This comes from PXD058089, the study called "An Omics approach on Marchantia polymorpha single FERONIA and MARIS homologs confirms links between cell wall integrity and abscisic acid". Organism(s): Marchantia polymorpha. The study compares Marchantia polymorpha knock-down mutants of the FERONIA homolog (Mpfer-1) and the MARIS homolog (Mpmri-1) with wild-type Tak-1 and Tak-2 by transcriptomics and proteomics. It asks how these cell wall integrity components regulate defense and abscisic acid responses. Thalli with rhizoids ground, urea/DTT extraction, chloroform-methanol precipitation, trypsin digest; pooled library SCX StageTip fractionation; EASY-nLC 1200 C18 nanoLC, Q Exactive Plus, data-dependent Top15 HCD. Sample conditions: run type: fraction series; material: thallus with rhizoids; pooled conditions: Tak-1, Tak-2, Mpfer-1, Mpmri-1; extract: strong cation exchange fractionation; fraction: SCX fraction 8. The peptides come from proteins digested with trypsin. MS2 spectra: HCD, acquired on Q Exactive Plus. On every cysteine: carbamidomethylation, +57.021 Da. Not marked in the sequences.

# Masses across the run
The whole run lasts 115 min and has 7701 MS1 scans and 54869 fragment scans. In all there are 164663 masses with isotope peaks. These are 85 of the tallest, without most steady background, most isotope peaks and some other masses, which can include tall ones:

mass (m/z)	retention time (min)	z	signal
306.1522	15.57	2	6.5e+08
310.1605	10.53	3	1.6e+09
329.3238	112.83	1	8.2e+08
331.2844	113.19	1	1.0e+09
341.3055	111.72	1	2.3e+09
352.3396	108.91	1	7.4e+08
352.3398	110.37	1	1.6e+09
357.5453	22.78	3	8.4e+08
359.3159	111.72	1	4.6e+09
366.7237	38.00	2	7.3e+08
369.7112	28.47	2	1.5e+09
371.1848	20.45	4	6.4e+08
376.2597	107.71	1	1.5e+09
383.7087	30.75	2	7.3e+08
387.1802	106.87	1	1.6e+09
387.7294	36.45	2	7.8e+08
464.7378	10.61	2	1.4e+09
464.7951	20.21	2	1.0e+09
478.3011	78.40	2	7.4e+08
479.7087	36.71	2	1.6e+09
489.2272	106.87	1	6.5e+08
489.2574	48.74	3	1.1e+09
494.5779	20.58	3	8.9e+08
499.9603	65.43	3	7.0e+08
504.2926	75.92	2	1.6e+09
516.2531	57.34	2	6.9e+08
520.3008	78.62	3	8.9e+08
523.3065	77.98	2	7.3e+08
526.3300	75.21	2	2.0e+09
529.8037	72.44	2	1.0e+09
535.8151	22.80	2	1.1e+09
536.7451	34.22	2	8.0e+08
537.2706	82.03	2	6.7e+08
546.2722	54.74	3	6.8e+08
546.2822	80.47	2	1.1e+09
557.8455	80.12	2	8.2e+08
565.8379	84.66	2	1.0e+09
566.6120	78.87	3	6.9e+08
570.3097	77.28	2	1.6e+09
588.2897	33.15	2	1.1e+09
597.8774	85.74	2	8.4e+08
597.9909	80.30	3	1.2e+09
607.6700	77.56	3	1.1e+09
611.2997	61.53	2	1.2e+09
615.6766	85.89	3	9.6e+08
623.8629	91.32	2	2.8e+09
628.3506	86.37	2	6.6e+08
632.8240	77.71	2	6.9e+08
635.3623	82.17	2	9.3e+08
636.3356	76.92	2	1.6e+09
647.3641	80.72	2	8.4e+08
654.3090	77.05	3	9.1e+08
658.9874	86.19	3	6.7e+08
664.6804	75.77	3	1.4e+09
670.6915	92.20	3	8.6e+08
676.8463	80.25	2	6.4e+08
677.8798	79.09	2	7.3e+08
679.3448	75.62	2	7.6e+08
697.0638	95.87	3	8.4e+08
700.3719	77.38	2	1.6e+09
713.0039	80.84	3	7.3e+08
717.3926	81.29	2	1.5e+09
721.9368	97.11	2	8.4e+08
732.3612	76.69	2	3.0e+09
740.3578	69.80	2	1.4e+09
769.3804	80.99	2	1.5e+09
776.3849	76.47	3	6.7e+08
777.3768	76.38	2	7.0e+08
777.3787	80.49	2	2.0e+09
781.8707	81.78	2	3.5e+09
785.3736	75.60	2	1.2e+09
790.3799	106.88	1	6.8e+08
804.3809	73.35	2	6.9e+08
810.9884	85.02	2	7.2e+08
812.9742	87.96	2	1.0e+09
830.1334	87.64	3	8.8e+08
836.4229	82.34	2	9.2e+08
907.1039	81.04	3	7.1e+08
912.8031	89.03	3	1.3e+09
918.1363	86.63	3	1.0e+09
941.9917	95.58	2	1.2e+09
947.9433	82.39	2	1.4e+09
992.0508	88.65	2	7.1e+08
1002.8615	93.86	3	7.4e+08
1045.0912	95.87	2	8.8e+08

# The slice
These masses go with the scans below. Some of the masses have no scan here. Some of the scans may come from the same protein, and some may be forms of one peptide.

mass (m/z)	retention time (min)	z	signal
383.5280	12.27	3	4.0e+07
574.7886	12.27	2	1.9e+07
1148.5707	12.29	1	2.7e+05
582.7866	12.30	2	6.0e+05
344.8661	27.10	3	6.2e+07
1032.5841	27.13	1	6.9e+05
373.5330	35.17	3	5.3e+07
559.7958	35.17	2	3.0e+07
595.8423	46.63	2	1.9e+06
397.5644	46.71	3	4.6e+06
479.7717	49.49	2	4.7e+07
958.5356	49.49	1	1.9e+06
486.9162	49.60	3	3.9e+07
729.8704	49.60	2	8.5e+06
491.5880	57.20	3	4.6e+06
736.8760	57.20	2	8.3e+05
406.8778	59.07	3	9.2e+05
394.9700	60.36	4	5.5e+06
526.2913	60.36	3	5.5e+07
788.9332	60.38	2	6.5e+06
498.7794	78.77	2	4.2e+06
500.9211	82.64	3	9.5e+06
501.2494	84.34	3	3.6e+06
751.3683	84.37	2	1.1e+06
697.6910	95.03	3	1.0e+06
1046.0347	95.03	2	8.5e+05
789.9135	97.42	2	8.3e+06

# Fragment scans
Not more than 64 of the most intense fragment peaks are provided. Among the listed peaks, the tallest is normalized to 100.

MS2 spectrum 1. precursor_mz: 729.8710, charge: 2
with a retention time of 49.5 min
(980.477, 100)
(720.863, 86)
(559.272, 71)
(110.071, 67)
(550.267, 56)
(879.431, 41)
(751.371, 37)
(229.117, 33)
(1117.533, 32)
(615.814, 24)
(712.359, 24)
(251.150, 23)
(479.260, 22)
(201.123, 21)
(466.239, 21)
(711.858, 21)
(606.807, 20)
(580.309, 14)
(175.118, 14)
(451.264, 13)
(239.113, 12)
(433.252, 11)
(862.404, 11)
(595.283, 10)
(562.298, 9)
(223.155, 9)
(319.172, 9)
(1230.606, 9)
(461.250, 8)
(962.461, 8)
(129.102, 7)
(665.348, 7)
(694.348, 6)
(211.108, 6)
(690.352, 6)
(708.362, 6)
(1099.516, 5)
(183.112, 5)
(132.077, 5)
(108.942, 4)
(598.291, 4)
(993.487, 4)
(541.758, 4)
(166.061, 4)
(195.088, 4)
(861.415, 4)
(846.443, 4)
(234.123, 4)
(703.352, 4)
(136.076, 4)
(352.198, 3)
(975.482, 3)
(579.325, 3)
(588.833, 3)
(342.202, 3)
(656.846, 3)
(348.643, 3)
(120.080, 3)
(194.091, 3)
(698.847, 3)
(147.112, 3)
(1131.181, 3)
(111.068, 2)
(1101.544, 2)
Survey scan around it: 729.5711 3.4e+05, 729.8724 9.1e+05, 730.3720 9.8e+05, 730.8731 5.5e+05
Top hit: EVLHTQGVEFGSR
Est. probability: 0.99
Not ruled out: -
Fragment ions:
175.118	y1
319.172	y3
466.239	y4
595.283	y5
694.348	y6
751.371	y7
879.431	y8
980.477	y9
1117.533	y10
559.272	y10^2+
1230.606	y11
615.814	y11^2+
665.348	y12^2+
229.117	b2
342.202	b3
479.260	b4
580.309	b5
708.362	b6
993.487	b9
861.415	y8-H2O
862.404	y8-NH3
962.461	y9-H2O
1099.516	y10-H2O
550.267	y10-H2O^2+
606.807	y11-H2O^2+
211.108	b2-H2O
461.250	b4-H2O
562.298	b5-H2O
690.352	b6-H2O
846.443	b8-H2O
975.482	b9-H2O
201.123	a2
451.264	a4
720.863	prec-H2O^2+
223.155	LH-CO internal
239.113	HT internal
251.150	LH internal
352.198	LHT internal
110.071	immonium H
120.080	immonium F

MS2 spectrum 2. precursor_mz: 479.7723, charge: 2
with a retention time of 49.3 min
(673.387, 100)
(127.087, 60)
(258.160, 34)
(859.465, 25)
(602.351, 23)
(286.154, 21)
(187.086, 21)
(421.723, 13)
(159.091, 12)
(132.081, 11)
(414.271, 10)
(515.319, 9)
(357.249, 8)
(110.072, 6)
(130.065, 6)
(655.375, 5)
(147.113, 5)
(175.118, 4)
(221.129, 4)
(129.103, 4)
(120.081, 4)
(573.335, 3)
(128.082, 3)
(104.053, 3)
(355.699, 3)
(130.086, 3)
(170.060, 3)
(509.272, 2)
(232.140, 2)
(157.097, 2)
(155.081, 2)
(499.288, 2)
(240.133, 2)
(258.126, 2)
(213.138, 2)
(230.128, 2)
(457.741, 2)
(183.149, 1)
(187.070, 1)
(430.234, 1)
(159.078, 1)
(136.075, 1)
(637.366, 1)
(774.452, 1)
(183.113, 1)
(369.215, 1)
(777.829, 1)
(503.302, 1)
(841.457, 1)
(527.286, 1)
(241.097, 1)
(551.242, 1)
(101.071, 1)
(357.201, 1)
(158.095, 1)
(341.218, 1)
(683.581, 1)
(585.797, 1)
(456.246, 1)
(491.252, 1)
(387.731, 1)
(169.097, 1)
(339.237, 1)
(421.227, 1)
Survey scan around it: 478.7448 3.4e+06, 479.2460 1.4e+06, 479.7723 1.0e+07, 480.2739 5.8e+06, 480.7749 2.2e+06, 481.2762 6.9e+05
Top hit: VWASTGPLK
Est. probability: 0.99
Not ruled out: -
Fragment ions:
147.113	y1
357.249	y3
414.271	y4
515.319	y5
258.160	y5^2+
602.351	y6
673.387	y7
859.465	y8
430.234	y8^2+
286.154	b2
129.103	y1-H2O
130.086	y1-NH3
339.237	y3-H2O
655.375	y7-H2O
841.457	y8-H2O
421.227	y8-H2O^2+
421.723	y8-NH3^2+
127.087	GP-CO internal
155.081	GP internal
159.078	AS internal
230.128	WA-CO internal
258.126	WA internal
369.215	TGPL internal
159.091	immonium W

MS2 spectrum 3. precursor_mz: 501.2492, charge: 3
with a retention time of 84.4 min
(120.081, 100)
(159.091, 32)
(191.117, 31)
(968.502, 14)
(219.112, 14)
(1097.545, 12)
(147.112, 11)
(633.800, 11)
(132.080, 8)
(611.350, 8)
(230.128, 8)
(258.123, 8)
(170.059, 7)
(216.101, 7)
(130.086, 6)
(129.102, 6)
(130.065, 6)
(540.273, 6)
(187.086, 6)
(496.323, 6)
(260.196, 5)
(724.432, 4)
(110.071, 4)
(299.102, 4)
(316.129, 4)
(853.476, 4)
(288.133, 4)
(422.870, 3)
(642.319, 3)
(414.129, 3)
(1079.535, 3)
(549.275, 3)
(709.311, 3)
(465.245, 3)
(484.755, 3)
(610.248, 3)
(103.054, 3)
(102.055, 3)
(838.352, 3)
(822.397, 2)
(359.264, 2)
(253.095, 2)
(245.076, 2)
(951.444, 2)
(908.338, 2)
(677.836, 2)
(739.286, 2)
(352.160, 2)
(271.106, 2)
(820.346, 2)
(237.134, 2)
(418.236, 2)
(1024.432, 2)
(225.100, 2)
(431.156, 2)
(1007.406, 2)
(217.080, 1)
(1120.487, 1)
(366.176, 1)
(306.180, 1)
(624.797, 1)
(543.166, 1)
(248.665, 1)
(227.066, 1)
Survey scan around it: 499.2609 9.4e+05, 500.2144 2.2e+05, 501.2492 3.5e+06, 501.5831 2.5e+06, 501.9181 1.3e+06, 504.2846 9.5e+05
Top hit: FAWEDEIDHVIK
Est. probability: 0.99
Not ruled out: -
Fragment ions:
147.112	y1
260.196	y2
359.264	y3
496.323	y4
248.665	y4^2+
611.350	y5
306.180	y5^2+
724.432	y6
853.476	y7
968.502	y8
484.755	y8^2+
1097.545	y9
549.275	y9^2+
642.319	y10^2+
677.836	y11^2+
219.112	b2
129.102	y1-H2O
130.086	y1-NH3
418.236	y7-H2O^2+
1079.535	y9-H2O
540.273	y9-H2O^2+
633.800	y10-NH3^2+
191.117	a2
217.080	ED-CO internal
227.066	ED-H2O internal
230.128	AW-CO internal
237.134	HV internal
245.076	ED internal
253.095	DH internal
258.123	AW internal
288.133	WE-CO internal
316.129	WE internal
352.160	DHV internal
366.176	IDH internal
431.156	WED internal
465.245	IDHV internal
102.055	immonium E
110.071	immonium H
120.081	immonium F
159.091	immonium W

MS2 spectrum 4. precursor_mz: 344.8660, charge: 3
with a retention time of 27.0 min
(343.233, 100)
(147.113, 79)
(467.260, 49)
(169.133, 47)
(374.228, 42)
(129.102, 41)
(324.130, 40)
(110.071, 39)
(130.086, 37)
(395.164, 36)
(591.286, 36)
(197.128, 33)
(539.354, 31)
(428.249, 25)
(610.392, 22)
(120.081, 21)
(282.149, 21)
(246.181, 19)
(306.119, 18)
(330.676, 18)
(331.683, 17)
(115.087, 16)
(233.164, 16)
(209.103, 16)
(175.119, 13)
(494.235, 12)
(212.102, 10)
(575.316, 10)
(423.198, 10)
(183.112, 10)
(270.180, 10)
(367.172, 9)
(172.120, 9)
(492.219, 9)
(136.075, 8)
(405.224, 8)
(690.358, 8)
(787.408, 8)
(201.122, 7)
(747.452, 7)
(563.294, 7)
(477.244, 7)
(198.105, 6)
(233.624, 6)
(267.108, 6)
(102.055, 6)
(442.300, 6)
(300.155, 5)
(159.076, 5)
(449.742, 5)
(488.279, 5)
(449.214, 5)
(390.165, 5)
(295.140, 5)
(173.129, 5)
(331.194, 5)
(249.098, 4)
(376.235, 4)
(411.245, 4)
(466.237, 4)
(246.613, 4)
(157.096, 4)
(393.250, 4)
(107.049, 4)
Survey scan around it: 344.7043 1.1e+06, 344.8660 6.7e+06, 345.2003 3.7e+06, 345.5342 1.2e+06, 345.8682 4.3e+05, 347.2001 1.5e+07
Top hit: VGEHAPVPVK
Est. probability: 0.99
Not ruled out: -
Fragment ions:
147.113	y1
246.181	y2
343.233	y3
172.120	y3^2+
442.300	y4
539.354	y5
270.180	y5^2+
610.392	y6
747.452	y7
374.228	y7^2+
467.260	y9^2+
157.096	b2
423.198	b4
212.102	b4^2+
494.235	b5
591.286	b6
690.358	b7
787.408	b8
130.086	y1-NH3
129.102	a2
466.237	a5
563.294	a6
169.133	PV-CO internal
197.128	PV internal
209.103	HA internal
249.098	EH-H2O internal
267.108	EH internal
306.119	GEH-H2O internal
324.130	GEH internal
393.250	PVPV internal
395.164	GEHA internal
405.224	HAPV internal
102.055	immonium E
110.071	immonium H

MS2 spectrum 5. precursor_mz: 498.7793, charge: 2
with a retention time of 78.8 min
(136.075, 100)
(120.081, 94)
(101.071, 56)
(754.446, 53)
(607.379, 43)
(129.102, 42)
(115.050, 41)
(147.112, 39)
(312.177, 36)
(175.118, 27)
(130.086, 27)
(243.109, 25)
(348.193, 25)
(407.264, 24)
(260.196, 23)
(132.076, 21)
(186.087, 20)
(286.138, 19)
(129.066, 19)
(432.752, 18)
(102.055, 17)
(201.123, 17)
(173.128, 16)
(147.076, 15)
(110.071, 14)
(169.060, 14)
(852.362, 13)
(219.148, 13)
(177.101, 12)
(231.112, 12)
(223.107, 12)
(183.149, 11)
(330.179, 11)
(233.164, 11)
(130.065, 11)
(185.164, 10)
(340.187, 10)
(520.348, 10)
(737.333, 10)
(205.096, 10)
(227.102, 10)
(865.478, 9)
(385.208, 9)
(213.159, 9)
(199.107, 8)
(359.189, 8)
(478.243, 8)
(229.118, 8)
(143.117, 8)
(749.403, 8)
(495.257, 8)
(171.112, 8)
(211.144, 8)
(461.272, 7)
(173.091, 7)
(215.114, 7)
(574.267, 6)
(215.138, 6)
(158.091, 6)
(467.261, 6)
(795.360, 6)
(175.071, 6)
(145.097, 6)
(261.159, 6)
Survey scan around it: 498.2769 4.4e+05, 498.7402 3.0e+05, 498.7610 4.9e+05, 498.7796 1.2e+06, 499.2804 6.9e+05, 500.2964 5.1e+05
Top hit: GGQFSLFIK
Est. probability: 0.99
Not ruled out: -
Fragment ions:
147.112	y1
260.196	y2
407.264	y3
520.348	y4
607.379	y5
754.446	y6
115.050	b2
243.109	b3
129.102	y1-H2O
130.086	y1-NH3
865.478	y7-NH3
432.752	y7-H2O^2+
215.114	a3
330.179	FSL-H2O internal
348.193	FSL internal
461.272	SLFI internal
495.257	FSLF internal
101.071	immonium Q
120.081	immonium F

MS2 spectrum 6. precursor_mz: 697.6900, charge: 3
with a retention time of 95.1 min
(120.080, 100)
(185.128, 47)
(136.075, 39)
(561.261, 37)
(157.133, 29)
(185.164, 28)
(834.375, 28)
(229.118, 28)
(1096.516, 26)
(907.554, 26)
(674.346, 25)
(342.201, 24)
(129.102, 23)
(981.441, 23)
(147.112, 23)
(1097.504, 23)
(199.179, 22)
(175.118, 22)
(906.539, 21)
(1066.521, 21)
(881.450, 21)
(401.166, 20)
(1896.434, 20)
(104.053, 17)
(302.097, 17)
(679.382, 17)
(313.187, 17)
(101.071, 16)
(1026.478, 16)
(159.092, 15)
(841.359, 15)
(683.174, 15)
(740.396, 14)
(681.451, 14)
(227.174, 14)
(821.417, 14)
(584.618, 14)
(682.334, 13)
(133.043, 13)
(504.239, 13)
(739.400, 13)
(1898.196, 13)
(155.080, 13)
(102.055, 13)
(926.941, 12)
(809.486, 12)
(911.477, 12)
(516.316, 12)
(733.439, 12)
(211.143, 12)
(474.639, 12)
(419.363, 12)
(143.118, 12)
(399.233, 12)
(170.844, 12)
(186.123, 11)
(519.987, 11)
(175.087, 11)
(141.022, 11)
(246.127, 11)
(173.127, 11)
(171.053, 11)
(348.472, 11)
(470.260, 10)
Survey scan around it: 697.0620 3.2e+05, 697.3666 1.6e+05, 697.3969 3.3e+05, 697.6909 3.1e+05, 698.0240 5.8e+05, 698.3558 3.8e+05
Top hit: VLDAAGNVISGLFCIGDANGK
Est. probability: 0.90
Not ruled out: -
Fragment ions:
147.112	y1
504.239	y5
561.261	y6
674.346	y7
834.375	y8
981.441	y9
470.260	b5
740.396	b8
129.102	y1-H2O
186.123	y2-H2O
185.164	a2
120.080	immonium F
133.043	immonium C(cam)

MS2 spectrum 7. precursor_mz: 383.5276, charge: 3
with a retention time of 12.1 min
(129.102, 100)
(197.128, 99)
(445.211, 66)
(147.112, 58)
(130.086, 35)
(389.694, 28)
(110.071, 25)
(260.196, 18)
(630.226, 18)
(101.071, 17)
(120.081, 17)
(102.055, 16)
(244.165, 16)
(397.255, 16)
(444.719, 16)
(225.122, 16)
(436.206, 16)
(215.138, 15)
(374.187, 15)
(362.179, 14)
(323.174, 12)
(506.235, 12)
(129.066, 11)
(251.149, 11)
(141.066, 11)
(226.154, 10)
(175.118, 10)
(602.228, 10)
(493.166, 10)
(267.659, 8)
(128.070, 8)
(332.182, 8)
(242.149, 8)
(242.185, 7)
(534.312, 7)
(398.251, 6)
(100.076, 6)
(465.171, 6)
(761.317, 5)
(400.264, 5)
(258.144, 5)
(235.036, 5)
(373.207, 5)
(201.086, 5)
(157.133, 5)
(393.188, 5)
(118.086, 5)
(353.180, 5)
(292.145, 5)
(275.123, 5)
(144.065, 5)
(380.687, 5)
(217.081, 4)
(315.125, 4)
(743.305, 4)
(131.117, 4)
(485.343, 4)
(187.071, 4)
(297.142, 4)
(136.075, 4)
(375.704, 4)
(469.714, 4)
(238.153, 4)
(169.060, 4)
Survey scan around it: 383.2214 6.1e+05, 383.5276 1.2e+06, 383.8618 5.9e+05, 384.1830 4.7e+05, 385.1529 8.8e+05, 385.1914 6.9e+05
Top hit: ELQDEHHLK
Est. probability: 0.99
Not ruled out: -
Fragment ions:
147.112	y1
260.196	y2
397.255	y3
534.312	y4
267.659	y4^2+
332.182	y5^2+
389.694	y6^2+
129.102	y1-H2O
130.086	y1-NH3
242.185	y2-H2O
323.174	y5-H2O^2+
380.687	y6-H2O^2+
444.719	y7-H2O^2+
445.211	y7-NH3^2+
225.122	b2-H2O
353.180	b3-H2O
102.055	a1
215.138	a2
101.071	immonium Q
110.071	immonium H

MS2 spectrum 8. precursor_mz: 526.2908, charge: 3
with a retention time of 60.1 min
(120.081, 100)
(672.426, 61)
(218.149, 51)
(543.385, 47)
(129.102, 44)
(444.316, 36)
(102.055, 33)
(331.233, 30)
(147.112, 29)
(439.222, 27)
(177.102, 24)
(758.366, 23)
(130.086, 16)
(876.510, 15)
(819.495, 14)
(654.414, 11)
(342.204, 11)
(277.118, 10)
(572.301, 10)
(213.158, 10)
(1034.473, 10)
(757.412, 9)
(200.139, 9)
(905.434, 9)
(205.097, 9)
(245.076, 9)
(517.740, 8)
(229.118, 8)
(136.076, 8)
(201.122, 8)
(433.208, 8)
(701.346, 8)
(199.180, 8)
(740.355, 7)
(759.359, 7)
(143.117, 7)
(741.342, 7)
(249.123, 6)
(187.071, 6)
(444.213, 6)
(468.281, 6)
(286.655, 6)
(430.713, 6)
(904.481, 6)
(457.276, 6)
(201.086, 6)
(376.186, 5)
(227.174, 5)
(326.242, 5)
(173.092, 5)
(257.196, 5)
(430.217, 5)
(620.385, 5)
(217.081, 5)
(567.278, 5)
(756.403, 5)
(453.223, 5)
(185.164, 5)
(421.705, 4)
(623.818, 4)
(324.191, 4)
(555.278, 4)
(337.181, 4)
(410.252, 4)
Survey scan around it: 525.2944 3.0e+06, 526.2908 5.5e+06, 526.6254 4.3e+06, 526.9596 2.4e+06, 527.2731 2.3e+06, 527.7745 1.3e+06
Top hit: KKAEDEGFEVLIAK
Est. probability: 0.99
Not ruled out: -
Fragment ions:
147.112	y1
218.149	y2
331.233	y3
444.316	y4
543.385	y5
672.426	y6
819.495	y7
410.252	y7^2+
876.510	y8
257.196	b2
129.102	b2^2+
457.276	b4
572.301	b5
286.655	b5^2+
701.346	b6
758.366	b7
905.434	b8
453.223	b8^2+
1034.473	b9
517.740	b9^2+
567.278	b10^2+
623.818	b11^2+
130.086	y1-NH3
200.139	y2-H2O
201.122	y2-NH3
654.414	y6-H2O
555.278	b5-NH3
740.355	b7-H2O
741.342	b7-NH3
444.213	b8-H2O^2+
173.092	AE-CO internal
177.102	GF-CO internal
185.164	VL-CO internal
187.071	EG internal
199.180	LI-CO internal
201.086	AE internal
205.097	GF internal
213.158	VL internal
217.081	ED-CO internal
227.174	LI internal
229.118	EV internal
245.076	ED internal
249.123	FE-CO internal
277.118	FE internal
324.191	EVL-H2O internal
326.242	VLI internal
342.204	EVL internal
376.186	FEV internal
433.208	GFEV internal
102.055	immonium E
120.081	immonium F

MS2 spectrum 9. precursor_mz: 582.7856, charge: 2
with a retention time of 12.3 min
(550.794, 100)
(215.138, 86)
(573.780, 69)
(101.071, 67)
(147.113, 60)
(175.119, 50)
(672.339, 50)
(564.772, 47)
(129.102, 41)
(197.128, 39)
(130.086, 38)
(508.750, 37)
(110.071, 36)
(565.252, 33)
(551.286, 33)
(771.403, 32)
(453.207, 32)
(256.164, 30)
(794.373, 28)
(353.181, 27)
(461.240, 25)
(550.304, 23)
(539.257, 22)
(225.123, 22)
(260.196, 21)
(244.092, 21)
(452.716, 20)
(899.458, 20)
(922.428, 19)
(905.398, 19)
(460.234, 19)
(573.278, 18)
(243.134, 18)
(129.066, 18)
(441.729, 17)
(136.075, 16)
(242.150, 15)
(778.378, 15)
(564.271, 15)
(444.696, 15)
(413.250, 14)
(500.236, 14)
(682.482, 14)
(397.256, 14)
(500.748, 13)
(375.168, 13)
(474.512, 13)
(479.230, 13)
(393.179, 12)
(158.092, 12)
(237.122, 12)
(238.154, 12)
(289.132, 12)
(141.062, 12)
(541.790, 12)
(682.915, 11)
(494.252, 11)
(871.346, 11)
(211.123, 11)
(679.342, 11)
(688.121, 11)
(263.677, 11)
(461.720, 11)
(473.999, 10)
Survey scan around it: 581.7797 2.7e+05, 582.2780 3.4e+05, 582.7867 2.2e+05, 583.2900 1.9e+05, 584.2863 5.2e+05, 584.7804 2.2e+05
Top hit: ELQDEHH[+15.9949]LK
Est. probability: 0.40
Not ruled out: ELQDEH[+15.9949]HLK, 0.35; other, 0.25
Localization is not certain.
Fragment ions (first sequence):
147.113	y1
260.196	y2
413.250	y3
550.304	y4
679.342	y5
794.373	y6
922.428	y7
461.720	y7^2+
243.134	b2
129.102	y1-H2O
130.086	y1-NH3
905.398	y7-NH3
452.716	y7-H2O^2+
453.207	y7-NH3^2+
225.123	b2-H2O
353.181	b3-H2O
215.138	a2
573.780	prec-H2O^2+
101.071	immonium Q
110.071	immonium H

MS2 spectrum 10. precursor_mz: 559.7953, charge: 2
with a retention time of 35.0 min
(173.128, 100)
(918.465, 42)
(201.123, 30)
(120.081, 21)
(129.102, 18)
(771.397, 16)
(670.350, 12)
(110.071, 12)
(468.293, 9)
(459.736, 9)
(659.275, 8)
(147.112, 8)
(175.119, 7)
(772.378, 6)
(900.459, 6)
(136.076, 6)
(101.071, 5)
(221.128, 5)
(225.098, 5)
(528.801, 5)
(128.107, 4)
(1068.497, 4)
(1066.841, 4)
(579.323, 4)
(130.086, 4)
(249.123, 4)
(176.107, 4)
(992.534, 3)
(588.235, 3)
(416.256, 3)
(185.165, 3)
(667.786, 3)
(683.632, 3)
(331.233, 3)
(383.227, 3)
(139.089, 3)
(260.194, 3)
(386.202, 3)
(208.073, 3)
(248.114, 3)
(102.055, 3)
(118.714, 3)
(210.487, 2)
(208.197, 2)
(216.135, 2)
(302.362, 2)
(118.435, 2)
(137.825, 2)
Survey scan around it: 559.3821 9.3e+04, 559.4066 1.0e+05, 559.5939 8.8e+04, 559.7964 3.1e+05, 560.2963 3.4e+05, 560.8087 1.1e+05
Top hit: TVFTSDHALK
Est. probability: 0.99
Not ruled out: -
Fragment ions:
147.112	y1
260.194	y2
331.233	y3
468.293	y4
670.350	y6
771.397	y7
386.202	y7^2+
918.465	y8
459.736	y8^2+
201.123	b2
129.102	y1-H2O
130.086	y1-NH3
900.459	y8-H2O
173.128	a2
221.128	FT-CO internal
249.123	FT internal
110.071	immonium H
120.081	immonium F

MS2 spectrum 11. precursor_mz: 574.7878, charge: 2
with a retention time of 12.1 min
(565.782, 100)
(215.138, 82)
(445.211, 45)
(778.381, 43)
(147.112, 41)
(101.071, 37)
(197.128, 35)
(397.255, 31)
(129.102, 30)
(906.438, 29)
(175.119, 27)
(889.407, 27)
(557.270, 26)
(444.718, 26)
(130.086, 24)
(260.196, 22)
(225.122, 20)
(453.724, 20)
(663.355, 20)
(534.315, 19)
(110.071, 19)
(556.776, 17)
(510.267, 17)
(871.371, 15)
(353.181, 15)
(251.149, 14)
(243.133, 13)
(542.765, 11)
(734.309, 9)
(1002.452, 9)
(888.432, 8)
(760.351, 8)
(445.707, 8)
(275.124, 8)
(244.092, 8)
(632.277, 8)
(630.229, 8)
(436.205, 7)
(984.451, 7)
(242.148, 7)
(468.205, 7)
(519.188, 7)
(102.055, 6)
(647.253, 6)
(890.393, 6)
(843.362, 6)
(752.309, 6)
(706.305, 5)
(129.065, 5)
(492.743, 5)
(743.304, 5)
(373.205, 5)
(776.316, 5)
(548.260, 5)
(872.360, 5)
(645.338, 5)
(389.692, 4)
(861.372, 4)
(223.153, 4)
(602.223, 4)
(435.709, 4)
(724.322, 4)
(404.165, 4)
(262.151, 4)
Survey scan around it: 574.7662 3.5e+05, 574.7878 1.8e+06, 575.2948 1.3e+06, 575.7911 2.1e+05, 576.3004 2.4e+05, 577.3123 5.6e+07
Same neutral mass as scan 7, in a different charge state and at about the same time. Shared peaks include scan 7's y1, y2, y3, y4 and y6^2+.
Top hit: ELQDEHHLK
Est. probability: 0.99
Not ruled out: -
Fragment ions:
147.112	y1
260.196	y2
397.255	y3
534.315	y4
663.355	y5
778.381	y6
389.692	y6^2+
906.438	y7
453.724	y7^2+
510.267	y8^2+
243.133	b2
1002.452	b8
129.102	y1-H2O
130.086	y1-NH3
645.338	y5-H2O
888.432	y7-H2O
889.407	y7-NH3
444.718	y7-H2O^2+
445.211	y7-NH3^2+
225.122	b2-H2O
353.181	b3-H2O
468.205	b4-H2O
734.309	b6-H2O
871.371	b7-H2O
984.451	b8-H2O
102.055	a1
215.138	a2
565.782	prec-H2O^2+
223.153	HL-CO internal
242.148	LQ internal
244.092	QD internal
251.149	HL internal
275.124	HH internal
404.165	EHH internal
101.071	immonium Q
110.071	immonium H

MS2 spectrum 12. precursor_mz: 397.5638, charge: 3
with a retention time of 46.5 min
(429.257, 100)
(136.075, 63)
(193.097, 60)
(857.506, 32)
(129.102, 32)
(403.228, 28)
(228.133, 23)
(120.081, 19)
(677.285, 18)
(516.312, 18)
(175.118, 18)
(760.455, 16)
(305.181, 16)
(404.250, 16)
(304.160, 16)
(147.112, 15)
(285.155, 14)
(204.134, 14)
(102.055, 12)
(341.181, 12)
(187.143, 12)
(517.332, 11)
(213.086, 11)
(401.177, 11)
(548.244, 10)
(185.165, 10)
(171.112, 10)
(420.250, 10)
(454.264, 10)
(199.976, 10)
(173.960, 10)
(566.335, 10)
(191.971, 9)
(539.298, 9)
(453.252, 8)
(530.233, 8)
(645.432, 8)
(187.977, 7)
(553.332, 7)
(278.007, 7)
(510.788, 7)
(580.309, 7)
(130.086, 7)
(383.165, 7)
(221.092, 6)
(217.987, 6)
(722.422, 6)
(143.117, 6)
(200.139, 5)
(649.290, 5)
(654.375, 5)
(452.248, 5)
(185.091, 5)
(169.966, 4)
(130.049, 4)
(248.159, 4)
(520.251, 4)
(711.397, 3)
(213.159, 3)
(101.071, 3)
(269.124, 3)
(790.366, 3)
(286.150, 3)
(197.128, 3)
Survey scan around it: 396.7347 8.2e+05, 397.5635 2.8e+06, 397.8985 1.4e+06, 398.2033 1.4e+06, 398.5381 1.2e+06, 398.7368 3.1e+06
Top hit: IGYPDKIVTGK
Est. probability: 0.99
Not ruled out: -
Fragment ions:
147.112	y1
204.134	y2
305.181	y3
404.250	y4
517.332	y5
645.432	y6
760.455	y7
857.506	y8
429.257	y8^2+
510.788	y9^2+
539.298	y10^2+
171.112	b2
129.102	y1-H2O
130.086	y1-NH3
420.250	y8-H2O^2+
143.117	a2
185.091	PD-CO internal
185.165	IV-CO internal
193.097	GY-CO internal
213.086	PD internal
213.159	IV internal
221.092	GY internal
341.181	PDK internal
454.264	PDKI internal
553.332	PDKIV internal
654.375	PDKIVT internal
136.075	immonium Y
Probably co-isolated: ERDFELVER/3 at m/z 398.20, with y1 175.118, b2 286.150, y2 304.160, b3 401.177, y3 403.228, y4 516.312, b4 548.244, b5 677.285, b6 790.366

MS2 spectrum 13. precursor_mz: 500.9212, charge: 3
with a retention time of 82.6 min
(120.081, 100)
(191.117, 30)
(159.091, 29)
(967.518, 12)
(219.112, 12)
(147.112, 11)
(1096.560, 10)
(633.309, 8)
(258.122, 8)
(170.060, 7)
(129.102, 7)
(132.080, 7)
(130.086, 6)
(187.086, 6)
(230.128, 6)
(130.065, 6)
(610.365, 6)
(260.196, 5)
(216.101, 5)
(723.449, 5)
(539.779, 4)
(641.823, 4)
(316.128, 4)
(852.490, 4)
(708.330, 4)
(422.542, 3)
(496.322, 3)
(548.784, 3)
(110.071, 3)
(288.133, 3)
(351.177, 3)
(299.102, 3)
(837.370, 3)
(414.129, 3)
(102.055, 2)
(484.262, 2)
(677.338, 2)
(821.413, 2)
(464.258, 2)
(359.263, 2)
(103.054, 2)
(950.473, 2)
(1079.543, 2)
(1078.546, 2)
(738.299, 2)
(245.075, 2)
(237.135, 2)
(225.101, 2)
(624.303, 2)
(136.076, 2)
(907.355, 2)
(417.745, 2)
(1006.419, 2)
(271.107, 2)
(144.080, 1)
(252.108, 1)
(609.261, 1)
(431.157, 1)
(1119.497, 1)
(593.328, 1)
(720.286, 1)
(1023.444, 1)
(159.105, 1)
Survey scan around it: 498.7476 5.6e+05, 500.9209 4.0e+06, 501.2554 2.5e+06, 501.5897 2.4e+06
Top hit: FAWEDEINHVIK
Est. probability: 0.99
Not ruled out: -
Fragment ions:
147.112	y1
260.196	y2
359.263	y3
496.322	y4
610.365	y5
723.449	y6
852.490	y7
967.518	y8
484.262	y8^2+
1096.560	y9
548.784	y9^2+
641.823	y10^2+
677.338	y11^2+
219.112	b2
129.102	y1-H2O
130.086	y1-NH3
417.745	y7-H2O^2+
1078.546	y9-H2O
1079.543	y9-NH3
539.779	y9-H2O^2+
633.309	y10-NH3^2+
191.117	a2
230.128	AW-CO internal
237.135	HV internal
245.075	ED internal
252.108	NH internal
258.122	AW internal
288.133	WE-CO internal
316.128	WE internal
351.177	NHV internal
431.157	WED internal
464.258	INHV internal
102.055	immonium E
110.071	immonium H
120.081	immonium F
159.091	immonium W

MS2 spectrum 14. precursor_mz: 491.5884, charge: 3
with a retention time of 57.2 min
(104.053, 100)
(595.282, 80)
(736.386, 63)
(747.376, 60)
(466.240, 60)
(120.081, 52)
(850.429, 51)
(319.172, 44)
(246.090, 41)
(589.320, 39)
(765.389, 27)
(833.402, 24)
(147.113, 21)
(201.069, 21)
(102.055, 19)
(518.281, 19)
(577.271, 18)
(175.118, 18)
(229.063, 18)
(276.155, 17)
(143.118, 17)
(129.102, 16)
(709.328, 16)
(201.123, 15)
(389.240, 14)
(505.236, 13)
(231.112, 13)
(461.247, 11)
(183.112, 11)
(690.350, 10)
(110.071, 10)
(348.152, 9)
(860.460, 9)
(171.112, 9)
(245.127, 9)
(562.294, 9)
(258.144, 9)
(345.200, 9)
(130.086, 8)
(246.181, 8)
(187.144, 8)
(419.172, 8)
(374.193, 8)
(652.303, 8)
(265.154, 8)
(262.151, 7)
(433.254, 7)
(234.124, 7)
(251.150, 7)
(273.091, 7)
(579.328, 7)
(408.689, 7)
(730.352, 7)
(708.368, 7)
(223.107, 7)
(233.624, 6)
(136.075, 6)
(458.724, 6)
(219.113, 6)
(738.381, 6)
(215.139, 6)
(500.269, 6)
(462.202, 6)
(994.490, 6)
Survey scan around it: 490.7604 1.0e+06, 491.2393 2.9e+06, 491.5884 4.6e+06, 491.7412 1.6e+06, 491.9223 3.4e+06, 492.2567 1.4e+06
Top hit: EVLHTQGIEFGSR
Est. probability: 0.99
Not ruled out: -
Fragment ions:
175.118	y1
262.151	y2
319.172	y3
466.240	y4
233.624	y4^2+
595.282	y5
994.490	y9
708.368	b6
765.389	b7
245.127	y2-NH3
577.271	y5-H2O
461.247	b4-H2O
562.294	b5-H2O
690.350	b6-H2O
747.376	b7-H2O
374.193	b7-H2O^2+
860.460	b8-H2O
102.055	a1
201.123	a2
143.118	GI-CO internal
171.112	GI internal
251.150	LH internal
110.071	immonium H
120.081	immonium F

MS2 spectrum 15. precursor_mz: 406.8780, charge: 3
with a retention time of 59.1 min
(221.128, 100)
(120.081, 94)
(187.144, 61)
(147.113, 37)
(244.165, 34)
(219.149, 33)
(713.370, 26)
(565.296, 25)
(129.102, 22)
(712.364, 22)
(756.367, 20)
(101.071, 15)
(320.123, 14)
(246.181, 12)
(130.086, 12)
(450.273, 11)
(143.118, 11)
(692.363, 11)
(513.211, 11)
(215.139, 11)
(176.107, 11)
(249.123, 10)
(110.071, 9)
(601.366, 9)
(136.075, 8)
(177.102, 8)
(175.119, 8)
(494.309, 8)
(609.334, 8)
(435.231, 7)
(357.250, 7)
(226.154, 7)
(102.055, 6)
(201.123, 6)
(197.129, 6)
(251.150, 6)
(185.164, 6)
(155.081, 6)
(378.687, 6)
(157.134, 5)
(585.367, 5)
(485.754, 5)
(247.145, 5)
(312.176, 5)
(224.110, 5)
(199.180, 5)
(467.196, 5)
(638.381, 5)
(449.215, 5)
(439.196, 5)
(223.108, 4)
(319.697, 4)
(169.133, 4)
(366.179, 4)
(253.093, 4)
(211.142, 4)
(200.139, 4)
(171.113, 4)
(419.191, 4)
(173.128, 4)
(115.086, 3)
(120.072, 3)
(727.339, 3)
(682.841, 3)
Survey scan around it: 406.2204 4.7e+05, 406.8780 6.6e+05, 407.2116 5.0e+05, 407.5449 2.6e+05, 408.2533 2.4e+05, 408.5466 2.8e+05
Top hit: TFTIM[+15.9949]N[+0.9840]HLPK
Est. probability: 0.99
Not ruled out: -
Fragment ions:
147.113	y1
244.165	y2
357.250	y3
494.309	y4
609.334	y5
756.367	y6
378.687	y6^2+
435.231	y7^2+
485.754	y8^2+
249.123	b2
129.102	y1-H2O
130.086	y1-NH3
226.154	y2-H2O
221.128	a2
187.144	TI-CO internal
197.129	TI-H2O internal
211.142	LP internal
215.139	TI internal
251.150	HL internal
253.093	N[+0.9840]H internal
366.179	N[+0.9840]HL internal
513.211	IM[+15.9949]N[+0.9840]H internal
110.071	immonium H
120.081	immonium F

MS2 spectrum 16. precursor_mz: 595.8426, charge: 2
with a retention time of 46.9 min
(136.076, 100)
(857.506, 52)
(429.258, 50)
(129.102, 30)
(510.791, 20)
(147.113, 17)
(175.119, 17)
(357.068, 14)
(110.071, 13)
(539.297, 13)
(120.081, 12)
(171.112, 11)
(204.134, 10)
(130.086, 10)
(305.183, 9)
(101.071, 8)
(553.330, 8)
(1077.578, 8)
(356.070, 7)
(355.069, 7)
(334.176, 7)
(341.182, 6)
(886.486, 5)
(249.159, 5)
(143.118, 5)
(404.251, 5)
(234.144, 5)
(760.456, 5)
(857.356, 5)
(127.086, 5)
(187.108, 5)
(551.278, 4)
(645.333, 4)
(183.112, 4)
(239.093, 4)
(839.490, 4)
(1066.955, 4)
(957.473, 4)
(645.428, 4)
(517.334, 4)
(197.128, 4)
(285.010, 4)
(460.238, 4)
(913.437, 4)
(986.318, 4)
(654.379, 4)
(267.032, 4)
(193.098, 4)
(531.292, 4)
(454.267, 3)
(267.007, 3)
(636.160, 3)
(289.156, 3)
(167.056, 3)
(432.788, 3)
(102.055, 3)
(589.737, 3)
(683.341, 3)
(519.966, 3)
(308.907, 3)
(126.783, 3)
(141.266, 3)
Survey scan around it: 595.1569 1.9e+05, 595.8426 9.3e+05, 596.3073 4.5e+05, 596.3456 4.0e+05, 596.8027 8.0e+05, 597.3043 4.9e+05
Same neutral mass as scan 12, in a different charge state and at about the same time. The peaks in common include that scan's y4, y5, y6, y7, y8, y8^2+, y9^2+ and y10^2+.
Top hit: IGYPDKIVTGK
Est. probability: 0.99
Not ruled out: -
Fragment ions:
147.113	y1
204.134	y2
305.183	y3
404.251	y4
517.334	y5
645.428	y6
760.456	y7
857.506	y8
429.258	y8^2+
510.791	y9^2+
539.297	y10^2+
171.112	b2
334.176	b3
129.102	y1-H2O
130.086	y1-NH3
187.108	y2-NH3
839.490	y8-H2O
143.118	a2
341.182	PDK internal
454.267	PDKI internal
553.330	PDKIV internal
654.379	PDKIVT internal
136.076	immonium Y

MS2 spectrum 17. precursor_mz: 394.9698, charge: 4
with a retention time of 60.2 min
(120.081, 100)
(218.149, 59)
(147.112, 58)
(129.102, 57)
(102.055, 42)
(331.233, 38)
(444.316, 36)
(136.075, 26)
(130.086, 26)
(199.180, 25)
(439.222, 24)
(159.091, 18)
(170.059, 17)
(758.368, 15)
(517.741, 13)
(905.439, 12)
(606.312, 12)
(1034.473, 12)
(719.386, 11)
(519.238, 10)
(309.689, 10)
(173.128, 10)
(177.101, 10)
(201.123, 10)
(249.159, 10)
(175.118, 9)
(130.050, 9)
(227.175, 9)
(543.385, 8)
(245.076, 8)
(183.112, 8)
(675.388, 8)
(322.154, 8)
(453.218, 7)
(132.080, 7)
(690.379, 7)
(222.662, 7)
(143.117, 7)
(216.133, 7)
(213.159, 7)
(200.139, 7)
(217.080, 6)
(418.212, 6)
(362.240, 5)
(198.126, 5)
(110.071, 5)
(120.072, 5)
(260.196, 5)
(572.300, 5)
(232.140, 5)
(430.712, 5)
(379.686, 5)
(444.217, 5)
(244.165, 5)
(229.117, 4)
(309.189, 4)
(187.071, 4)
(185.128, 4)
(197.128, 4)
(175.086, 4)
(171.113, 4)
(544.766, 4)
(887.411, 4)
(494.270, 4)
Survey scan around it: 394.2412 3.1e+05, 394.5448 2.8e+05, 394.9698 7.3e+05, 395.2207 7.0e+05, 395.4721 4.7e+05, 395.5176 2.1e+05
Same neutral mass as scan 8, at another charge and at about the same time. The peaks in common include that scan's b8^2+, b9, b9^2+, y1, y2, y3, y4 and y5.
Top hit: KKAEDEGFEVLIAK
Est. probability: 0.99
Not ruled out: -
Fragment ions:
147.112	y1
218.149	y2
331.233	y3
444.316	y4
222.662	y4^2+
543.385	y5
129.102	b2^2+
572.300	b5
758.368	b7
379.686	b7^2+
905.439	b8
453.218	b8^2+
1034.473	b9
517.741	b9^2+
130.086	y1-NH3
200.139	y2-H2O
201.123	y2-NH3
444.217	b8-H2O^2+
185.128	IA internal
187.071	EG internal
199.180	LI-CO internal
213.159	VL internal
217.080	ED-CO internal
227.175	LI internal
229.117	EV internal
245.076	ED internal
102.055	immonium E
120.081	immonium F

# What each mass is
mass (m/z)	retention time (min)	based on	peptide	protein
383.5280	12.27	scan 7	ELQDEHHLK	Dihydrolipoyl dehydrogenase (A0A176VSI1)
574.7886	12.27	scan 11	ELQDEHHLK	Dihydrolipoyl dehydrogenase (A0A176VSI1)
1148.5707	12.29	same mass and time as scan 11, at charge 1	ELQDEHHLK	Dihydrolipoyl dehydrogenase (A0A176VSI1)
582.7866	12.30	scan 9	ELQDEHH[+15.9949]LK (only a guess)	Dihydrolipoyl dehydrogenase (A0A176VSI1), if the peptide is right
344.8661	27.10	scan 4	VGEHAPVPVK	Dihydrolipoyl dehydrogenase (A0A176VSI1)
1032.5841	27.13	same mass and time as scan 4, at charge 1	VGEHAPVPVK	Dihydrolipoyl dehydrogenase (A0A176VSI1)
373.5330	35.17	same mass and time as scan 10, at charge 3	TVFTSDHALK	Dihydrolipoyl dehydrogenase (A0A176VSI1)
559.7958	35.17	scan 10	TVFTSDHALK	Dihydrolipoyl dehydrogenase (A0A176VSI1)
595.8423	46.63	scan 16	IGYPDKIVTGK	Dihydrolipoyl dehydrogenase (A0A176VSI1)
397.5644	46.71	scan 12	IGYPDKIVTGK	Dihydrolipoyl dehydrogenase (A0A176VSI1)
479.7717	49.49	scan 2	VWASTGPLK	Uncharacterized protein (A0AAF6B0G2)
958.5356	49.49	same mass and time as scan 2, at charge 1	VWASTGPLK	Uncharacterized protein (A0AAF6B0G2)
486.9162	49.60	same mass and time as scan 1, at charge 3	EVLHTQGVEFGSR	trans-cinnamate 4-monooxygenase (A0A176W1Z6)
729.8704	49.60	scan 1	EVLHTQGVEFGSR	trans-cinnamate 4-monooxygenase (A0A176W1Z6)
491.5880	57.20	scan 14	EVLHTQGIEFGSR	a variant or close relative of trans-cinnamate 4-monooxygenase (A0A176W1Z6)
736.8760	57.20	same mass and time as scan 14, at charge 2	EVLHTQGIEFGSR	a variant or close relative of trans-cinnamate 4-monooxygenase (A0A176W1Z6)
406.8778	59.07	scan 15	TFTIM[+15.9949]N[+0.9840]HLPK	Uncharacterized protein (A0AAF6B0G2)
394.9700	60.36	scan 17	KKAEDEGFEVLIAK	Dihydrolipoyl dehydrogenase (A0A176VSI1)
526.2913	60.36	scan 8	KKAEDEGFEVLIAK	Dihydrolipoyl dehydrogenase (A0A176VSI1)
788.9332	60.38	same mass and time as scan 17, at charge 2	KKAEDEGFEVLIAK	Dihydrolipoyl dehydrogenase (A0A176VSI1)
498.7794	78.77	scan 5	GGQFSLFIK	trans-cinnamate 4-monooxygenase (A0A176W1Z6)
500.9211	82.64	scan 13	FAWEDEINHVIK	trans-cinnamate 4-monooxygenase (A0A176W1Z6)
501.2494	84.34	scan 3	FAWEDEIDHVIK	trans-cinnamate 4-monooxygenase (A0A176W1Z6) (or a close relative)
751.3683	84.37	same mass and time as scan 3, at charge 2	FAWEDEIDHVIK	trans-cinnamate 4-monooxygenase (A0A176W1Z6) (or a close relative)
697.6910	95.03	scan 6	VLDAAGNVISGLFCIGDANGK	Dihydrolipoyl dehydrogenase (A0A176VSI1)
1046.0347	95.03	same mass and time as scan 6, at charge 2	VLDAAGNVISGLFCIGDANGK	Dihydrolipoyl dehydrogenase (A0A176VSI1)
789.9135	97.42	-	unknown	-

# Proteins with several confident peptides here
- Scans 1, 3, 5, 13 and 14: 5 peptides of trans-cinnamate 4-monooxygenase (AXG93_4278s1090, A0A176W1Z6) or of its close relatives.
- Scans 2 and 15: 2 peptides of Uncharacterized protein (Mp_3g13600, A0AAF6B0G2). These scans cover residues 29-38 and 107-115 of its 160 residues.
- Scans 4, 6, 7, 8, 10, 11, 12, 16 and 17: 6 peptides of Dihydrolipoyl dehydrogenase (AXG93_369s1030, A0A176VSI1). These scans cover residues 150-158, 218-228, 250-259, 397-417, 469-482 and 565-574 of its 580 residues. Scan 9 may belong here too.